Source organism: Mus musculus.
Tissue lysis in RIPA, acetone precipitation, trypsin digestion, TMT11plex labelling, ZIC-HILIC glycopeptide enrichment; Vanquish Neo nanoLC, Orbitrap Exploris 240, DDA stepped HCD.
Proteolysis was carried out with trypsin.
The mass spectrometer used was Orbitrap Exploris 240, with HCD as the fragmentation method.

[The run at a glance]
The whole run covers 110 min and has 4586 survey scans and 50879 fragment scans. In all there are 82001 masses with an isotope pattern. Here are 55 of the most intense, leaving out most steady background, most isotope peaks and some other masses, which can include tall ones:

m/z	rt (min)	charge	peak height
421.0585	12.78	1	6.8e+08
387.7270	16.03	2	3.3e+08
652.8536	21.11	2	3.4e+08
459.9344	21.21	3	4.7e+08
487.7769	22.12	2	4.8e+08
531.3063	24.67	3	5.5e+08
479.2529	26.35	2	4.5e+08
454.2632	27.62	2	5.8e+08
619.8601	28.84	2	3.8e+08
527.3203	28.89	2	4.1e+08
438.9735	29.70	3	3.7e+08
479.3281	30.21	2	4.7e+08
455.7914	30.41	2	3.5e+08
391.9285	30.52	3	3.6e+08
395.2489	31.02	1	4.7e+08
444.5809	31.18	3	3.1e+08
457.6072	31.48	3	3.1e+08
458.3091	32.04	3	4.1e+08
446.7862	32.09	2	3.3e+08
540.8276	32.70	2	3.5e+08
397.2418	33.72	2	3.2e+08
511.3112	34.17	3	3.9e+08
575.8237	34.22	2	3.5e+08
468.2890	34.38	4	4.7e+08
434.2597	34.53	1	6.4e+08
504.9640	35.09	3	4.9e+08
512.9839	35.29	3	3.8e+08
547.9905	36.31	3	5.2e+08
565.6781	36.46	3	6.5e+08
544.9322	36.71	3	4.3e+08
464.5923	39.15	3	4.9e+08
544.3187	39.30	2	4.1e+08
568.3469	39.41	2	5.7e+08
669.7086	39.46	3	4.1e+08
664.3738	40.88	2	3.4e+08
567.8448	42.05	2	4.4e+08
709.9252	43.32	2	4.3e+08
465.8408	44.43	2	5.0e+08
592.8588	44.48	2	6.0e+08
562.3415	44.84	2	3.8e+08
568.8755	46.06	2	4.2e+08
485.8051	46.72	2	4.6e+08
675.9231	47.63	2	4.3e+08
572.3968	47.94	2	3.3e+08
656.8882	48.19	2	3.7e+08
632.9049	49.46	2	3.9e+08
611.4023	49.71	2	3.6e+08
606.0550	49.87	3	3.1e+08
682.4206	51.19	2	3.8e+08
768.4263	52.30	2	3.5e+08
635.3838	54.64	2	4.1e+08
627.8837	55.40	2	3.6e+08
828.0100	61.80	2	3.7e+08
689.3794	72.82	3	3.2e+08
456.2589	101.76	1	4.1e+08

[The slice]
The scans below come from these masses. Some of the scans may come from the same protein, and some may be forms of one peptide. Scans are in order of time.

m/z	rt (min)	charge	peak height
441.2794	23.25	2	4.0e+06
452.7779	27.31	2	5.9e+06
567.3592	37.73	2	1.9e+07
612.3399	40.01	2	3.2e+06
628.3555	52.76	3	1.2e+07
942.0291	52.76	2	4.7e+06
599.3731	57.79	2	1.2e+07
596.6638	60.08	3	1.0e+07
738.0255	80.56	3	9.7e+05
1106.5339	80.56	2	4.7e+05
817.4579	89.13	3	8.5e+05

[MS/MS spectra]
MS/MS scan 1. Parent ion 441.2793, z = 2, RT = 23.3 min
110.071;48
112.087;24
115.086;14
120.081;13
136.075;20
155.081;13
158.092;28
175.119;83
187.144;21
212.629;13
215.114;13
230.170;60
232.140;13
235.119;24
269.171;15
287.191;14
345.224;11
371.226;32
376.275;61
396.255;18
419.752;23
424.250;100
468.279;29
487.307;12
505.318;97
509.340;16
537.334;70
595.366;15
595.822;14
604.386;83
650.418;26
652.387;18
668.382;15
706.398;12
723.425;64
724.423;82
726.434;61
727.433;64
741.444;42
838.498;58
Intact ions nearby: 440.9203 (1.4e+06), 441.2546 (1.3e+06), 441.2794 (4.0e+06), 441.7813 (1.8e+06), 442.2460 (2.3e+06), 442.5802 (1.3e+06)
Candidates, best first: not identified

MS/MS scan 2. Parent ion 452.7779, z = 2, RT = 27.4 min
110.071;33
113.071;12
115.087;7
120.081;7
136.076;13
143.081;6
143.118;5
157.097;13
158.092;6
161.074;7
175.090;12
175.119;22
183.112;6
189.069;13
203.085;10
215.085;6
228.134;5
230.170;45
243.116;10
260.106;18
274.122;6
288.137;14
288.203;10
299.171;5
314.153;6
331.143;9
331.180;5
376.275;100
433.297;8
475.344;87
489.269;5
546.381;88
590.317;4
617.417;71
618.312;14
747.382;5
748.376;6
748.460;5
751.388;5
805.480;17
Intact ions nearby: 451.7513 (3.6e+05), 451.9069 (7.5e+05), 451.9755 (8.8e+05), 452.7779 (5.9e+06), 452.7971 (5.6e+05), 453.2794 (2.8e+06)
Candidates, best first: {"VGMAAVK[TMT6plex]": "very strong"}
From: Long-chain fatty acid transport protein 5 (Slc27a5, Q4LDG0)
What each peak is: int AA-CO 115.087 | int AA 143.081 | b2 157.097 | int GM-CO 161.074 | int MA-CO 175.090 | int GM 189.069 | int MA 203.085 | tag ion 230.170 | int GMA 260.106 | int MAA 274.122 | b3 288.137 | int GMAA 331.143 | y1 376.275 | y2 475.344 | y3 546.381 | y4 617.417 | y5 748.460 | y6 805.480

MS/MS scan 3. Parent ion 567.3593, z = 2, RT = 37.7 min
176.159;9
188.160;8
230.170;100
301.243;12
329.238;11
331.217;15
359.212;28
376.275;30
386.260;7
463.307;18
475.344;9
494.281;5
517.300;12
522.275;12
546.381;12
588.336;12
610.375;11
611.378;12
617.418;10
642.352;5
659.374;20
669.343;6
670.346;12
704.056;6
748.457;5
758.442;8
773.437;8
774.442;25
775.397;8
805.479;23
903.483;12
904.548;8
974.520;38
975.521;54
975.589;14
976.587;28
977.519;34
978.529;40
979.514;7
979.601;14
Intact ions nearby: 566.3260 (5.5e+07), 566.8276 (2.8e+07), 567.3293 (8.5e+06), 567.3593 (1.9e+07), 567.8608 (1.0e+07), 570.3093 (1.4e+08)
Against scan 2, the neutral mass is about 229.16 Da heavier. Recurring here: scan 2's y1, y2, y3, y4, y5 and y6. Moved by the same mass: that scan's b2 to 386.260, b3 to 517.300.
Candidates, best first: {"[TMT6plex]-VGMAAVK[TMT6plex]": "very strong"}
From: Long-chain fatty acid transport protein 5 (Slc27a5, Q4LDG0)
What each peak is: tag ion 230.170 | a1 301.243 | b1 329.238 | y1 376.275 | b2 386.260 | y2 475.344 | b3 517.300 | y3 546.381 | b4 588.336 | y4 617.418 | b5 659.374 | y5 748.457 | b6 758.442 | y6 805.479

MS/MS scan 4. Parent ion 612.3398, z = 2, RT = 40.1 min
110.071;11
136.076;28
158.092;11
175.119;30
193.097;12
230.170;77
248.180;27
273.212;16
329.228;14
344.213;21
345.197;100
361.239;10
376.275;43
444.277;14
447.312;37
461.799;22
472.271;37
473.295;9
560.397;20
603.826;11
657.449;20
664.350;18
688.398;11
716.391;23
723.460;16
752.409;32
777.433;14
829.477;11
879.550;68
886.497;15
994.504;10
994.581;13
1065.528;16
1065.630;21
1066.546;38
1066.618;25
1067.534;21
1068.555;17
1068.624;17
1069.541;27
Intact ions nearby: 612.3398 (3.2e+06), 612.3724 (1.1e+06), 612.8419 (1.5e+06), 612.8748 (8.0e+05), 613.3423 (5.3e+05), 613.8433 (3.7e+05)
Candidates, best first: {"[TMT6plex]-NQPFLGYR": "very strong"}
From: Long-chain fatty acid transport protein 5 (Slc27a5, Q4LDG0)
What each peak is: imm Y 136.076 | y1-NH3 158.092 | y1 175.119 | tag ion 230.170 | b1 344.213 | a2 444.277 | b2 472.271 | precursor-NH3++ 603.826 | a4 688.398 | b4 716.391 | y6 752.409 | b5 829.477 | b6 886.497

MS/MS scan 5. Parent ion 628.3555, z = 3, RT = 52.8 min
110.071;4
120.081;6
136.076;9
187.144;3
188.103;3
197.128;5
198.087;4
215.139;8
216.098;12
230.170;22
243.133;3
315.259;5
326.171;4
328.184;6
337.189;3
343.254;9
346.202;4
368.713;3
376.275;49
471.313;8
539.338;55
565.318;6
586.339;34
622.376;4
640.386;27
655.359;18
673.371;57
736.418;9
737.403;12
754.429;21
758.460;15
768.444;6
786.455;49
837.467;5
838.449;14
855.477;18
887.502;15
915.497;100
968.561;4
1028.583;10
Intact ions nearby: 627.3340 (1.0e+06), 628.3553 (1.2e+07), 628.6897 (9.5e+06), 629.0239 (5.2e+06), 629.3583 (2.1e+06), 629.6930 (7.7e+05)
Candidates, best first: {"[TMT6plex]-IQDSLEITNTYK[TMT6plex]": "very strong"}
From: Long-chain fatty acid transport protein 5 (Slc27a5, Q4LDG0)
What each peak is: imm Y 136.076 | int IT-CO 187.144 | int TN-CO 188.103 | int IT-H2O 197.128 | int TN-H2O 198.087 | int IT 215.139 | int TN 216.098 | tag ion 230.170 | int LE 243.133 | a1 315.259 | b1 343.254 | y4-H2O++ 368.713 | y1 376.275 | b2 471.313 | y2 539.338 | b3 586.339 | y3-H2O 622.376 | y3 640.386 | b4-H2O 655.359 | b4 673.371 | y4-H2O 736.418 | y4-NH3 737.403 | y4 754.429 | a5 758.460 | b5-H2O 768.444 | b5 786.455 | y5-H2O 837.467 | y5-NH3 838.449 | y5 855.477 | a6 887.502 | b6 915.497 | y6 968.561 | b7 1028.583

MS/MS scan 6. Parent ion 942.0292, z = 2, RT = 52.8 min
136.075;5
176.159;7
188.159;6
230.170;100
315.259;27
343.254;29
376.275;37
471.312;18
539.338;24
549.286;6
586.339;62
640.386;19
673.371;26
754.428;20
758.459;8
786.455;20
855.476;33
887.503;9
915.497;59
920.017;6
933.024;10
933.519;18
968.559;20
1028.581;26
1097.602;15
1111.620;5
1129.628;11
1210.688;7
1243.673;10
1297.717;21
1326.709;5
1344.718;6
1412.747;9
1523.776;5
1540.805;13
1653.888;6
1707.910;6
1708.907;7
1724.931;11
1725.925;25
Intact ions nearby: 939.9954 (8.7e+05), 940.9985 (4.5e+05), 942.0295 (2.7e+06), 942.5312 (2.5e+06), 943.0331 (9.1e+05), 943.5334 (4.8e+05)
The same neutral mass as scan 5, in a different charge state and at about the same time. The peaks in common include scan 5's b6, b7, y1, y2, y3, y4, y5 and y6.
Candidates, best first: {"[TMT6plex]-IQDSLEITNTYK[TMT6plex]": "very strong"}
From: Long-chain fatty acid transport protein 5 (Slc27a5, Q4LDG0)
What each peak is: imm Y 136.075 | tag ion 230.170 | a1 315.259 | b1 343.254 | y1 376.275 | b2 471.312 | y2 539.338 | b3 586.339 | y3 640.386 | b4 673.371 | y4 754.428 | a5 758.459 | b5 786.455 | y5 855.476 | a6 887.503 | b6 915.497 | precursor-H2O++ 933.024 | precursor-NH3++ 933.519 | y6 968.559 | b7 1028.581 | y7 1097.602 | b8-H2O 1111.620 | b8 1129.628 | y8 1210.688 | b9 1243.673 | y9 1297.717 | b10-H2O 1326.709 | b10 1344.718 | y10 1412.747 | y11-NH3 1523.776 | y11 1540.805

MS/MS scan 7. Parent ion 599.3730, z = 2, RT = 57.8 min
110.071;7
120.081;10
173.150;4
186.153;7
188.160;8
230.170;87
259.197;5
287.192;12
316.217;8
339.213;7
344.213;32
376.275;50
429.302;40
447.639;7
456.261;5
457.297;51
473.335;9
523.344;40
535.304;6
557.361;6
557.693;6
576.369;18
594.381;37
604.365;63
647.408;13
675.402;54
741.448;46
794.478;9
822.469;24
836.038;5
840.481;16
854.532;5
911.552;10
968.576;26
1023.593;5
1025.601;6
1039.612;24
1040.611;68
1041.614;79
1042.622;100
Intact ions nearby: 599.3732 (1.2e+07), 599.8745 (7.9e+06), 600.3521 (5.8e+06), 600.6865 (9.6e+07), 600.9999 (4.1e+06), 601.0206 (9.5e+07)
Candidates, best first: {"[TMT6plex]-GGILDHK[TMT6plex]": "moderate", "[TMT6plex]-NLPGPNK[TMT6plex]": "very weak"}
The evidence is split between these peptides.
From: alpha-1,2-Mannosidase (Man1c1, Q6NXK9), if the peptide is right
What each peak is, taking the likeliest candidate: imm H 110.071 | tag ion 230.170 | a1 259.197 | b1 287.192 | a2 316.217 | b2 344.213 | y1 376.275 | a3 429.302 | b3 457.297 | y4 741.448 | a6 794.478 | b6 822.469 | y5 854.532 | y6 911.552

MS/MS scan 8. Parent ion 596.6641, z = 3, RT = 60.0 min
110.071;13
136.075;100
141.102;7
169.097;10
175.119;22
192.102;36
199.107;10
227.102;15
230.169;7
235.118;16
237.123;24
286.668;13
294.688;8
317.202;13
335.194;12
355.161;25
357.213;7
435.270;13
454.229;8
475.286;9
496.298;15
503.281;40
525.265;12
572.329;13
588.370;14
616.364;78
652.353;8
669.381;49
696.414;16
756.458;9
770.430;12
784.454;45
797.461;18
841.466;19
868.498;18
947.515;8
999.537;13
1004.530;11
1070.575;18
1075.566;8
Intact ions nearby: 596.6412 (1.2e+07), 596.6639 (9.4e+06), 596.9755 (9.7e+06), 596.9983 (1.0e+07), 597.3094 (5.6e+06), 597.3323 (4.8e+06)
Candidates, best first: {"[TMT6plex]-SWLPAYATPHFIR": "very strong"}
From: Long-chain fatty acid transport protein 5 (Slc27a5, Q4LDG0)
What each peak is: imm H 110.071 | imm Y 136.075 | int PA-CO 141.102 | int PA 169.097 | y1 175.119 | int TP 199.107 | tag ion 230.169 | int PH 235.118 | y4++ 286.668 | b1 317.202 | y5++ 335.194 | y3 435.270 | a2 475.286 | b2 503.281 | y4 572.329 | a3 588.370 | b3 616.364 | y5-NH3 652.353 | y5 669.381 | a5 756.458 | y6 770.430 | b5 784.454 | y7 841.466 | b6 947.515 | y8 1004.530 | y9 1075.566

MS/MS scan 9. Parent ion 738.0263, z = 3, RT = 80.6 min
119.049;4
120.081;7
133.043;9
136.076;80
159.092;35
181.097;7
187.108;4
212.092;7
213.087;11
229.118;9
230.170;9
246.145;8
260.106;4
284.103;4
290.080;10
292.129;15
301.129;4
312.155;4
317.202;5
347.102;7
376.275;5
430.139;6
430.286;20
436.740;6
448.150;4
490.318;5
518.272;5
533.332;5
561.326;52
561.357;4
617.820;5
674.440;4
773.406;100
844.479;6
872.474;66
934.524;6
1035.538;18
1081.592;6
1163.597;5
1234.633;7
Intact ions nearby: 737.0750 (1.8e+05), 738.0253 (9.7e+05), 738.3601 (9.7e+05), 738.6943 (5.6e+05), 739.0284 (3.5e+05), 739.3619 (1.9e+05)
Candidates, best first: {"[TMT6plex]-SLMPDVYQAVC[Carbamidomethyl]EGTWNL": "very strong"}
From: Long-chain fatty acid transport protein 5 (Slc27a5, Q4LDG0)
What each peak is: imm C(cam) 133.043 | imm Y 136.076 | imm W 159.092 | int PD 213.087 | y2-NH3 229.118 | tag ion 230.170 | y2 246.145 | int VC[Carbamidomethyl] 260.106 | int C[Carbamidomethyl]E 290.080 | int YQ 292.129 | int WN 301.129 | int PDV 312.155 | b1 317.202 | int C[Carbamidomethyl]EG 347.102 | b2 430.286 | int C[Carbamidomethyl]EGT 448.150 | a3 533.332 | b3 561.326 | b5 773.406 | a6 844.479 | b6 872.474 | b7 1035.538 | b8 1163.597 | b9 1234.633

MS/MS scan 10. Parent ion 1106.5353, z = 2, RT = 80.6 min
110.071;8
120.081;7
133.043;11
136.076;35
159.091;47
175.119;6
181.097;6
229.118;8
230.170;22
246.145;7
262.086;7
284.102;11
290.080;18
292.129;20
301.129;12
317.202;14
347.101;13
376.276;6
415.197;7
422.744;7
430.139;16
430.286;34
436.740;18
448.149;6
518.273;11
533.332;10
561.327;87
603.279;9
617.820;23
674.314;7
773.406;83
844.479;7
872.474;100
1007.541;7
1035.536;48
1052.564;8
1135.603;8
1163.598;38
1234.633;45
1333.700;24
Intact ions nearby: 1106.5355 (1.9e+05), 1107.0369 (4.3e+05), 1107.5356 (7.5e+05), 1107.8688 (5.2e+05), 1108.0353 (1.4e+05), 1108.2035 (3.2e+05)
The same neutral mass as scan 9, in a different charge state and at about the same time. Shared peaks include scan 9's b2, b3, b5, b6, b7, b8, b9 and y2.
Candidates, best first: {"[TMT6plex]-SLMPDVYQAVC[Carbamidomethyl]EGTWNL": "very strong"}
From: Long-chain fatty acid transport protein 5 (Slc27a5, Q4LDG0)
What each peak is: imm C(cam) 133.043 | imm Y 136.076 | imm W 159.091 | y2-NH3 229.118 | tag ion 230.170 | y2 246.145 | int C[Carbamidomethyl]E-CO 262.086 | int C[Carbamidomethyl]E 290.080 | int YQ 292.129 | int WN 301.129 | b1 317.202 | int C[Carbamidomethyl]EG 347.101 | y3-NH3 415.197 | b2 430.286 | int C[Carbamidomethyl]EGT 448.149 | a3 533.332 | b3 561.327 | int PDVYQ 603.279 | int PDVYQA 674.314 | b5 773.406 | a6 844.479 | b6 872.474 | a7 1007.541 | b7 1035.536 | a8 1135.603 | b8 1163.598 | b9 1234.633 | b10 1333.700

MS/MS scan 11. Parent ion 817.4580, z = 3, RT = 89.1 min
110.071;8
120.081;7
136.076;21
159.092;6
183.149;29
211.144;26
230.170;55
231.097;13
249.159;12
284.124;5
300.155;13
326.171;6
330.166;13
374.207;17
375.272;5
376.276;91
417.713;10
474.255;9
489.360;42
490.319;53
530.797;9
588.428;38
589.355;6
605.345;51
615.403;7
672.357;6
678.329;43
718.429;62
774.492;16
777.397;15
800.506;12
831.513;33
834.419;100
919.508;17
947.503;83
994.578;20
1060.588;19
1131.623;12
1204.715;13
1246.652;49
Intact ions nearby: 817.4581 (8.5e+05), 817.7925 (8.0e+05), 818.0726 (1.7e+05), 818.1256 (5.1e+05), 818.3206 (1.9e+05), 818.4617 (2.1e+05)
Candidates, best first: {"[TMT6plex]-EGFDVGIIADPLYILDNK[TMT6plex]": "very strong"}
From: Long-chain fatty acid transport protein 5 (Slc27a5, Q4LDG0)
What each peak is: imm F 120.081 | imm Y 136.076 | int PL-CO 183.149 | int PL 211.144 | tag ion 230.170 | int ADP 284.124 | int IAD 300.155 | int DPL 326.171 | int PLY 374.207 | y1 376.276 | y2 490.319 | y3 605.345 | b4 678.329 | y4 718.429 | b5 777.397 | y5 831.513 | b6 834.419 | a7 919.508 | b7 947.503 | y6 994.578 | b8 1060.588 | b9 1131.623 | y8 1204.715 | b10 1246.652

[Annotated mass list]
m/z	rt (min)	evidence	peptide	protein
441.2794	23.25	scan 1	unknown	-
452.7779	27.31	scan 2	VGMAAVK[TMT6plex]	Slc27a5
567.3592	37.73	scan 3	[TMT6plex]-VGMAAVK[TMT6plex]	Slc27a5
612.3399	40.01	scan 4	[TMT6plex]-NQPFLGYR	Slc27a5
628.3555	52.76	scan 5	[TMT6plex]-IQDSLEITNTYK[TMT6plex]	Slc27a5
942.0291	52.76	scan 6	[TMT6plex]-IQDSLEITNTYK[TMT6plex]	Slc27a5
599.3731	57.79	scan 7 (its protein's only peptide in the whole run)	[TMT6plex]-GGILDHK[TMT6plex] (uncertain)	Man1c1, if the peptide is right (rests on one peptide)
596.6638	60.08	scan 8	[TMT6plex]-SWLPAYATPHFIR	Slc27a5
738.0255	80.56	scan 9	[TMT6plex]-SLMPDVYQAVC[Carbamidomethyl]EGTWNL	Slc27a5
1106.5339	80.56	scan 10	[TMT6plex]-SLMPDVYQAVC[Carbamidomethyl]EGTWNL	Slc27a5
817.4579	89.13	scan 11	[TMT6plex]-EGFDVGIIADPLYILDNK[TMT6plex]	Slc27a5

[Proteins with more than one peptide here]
- Scans 2, 3, 4, 5, 6, 8, 9, 10 and 11: 6 peptides of Long-chain fatty acid transport protein 5 (Slc27a5, Q4LDG0). These scans cover residues 501-508, 593-599, 617-641, 650-667 and 673-689 of its 689 residues.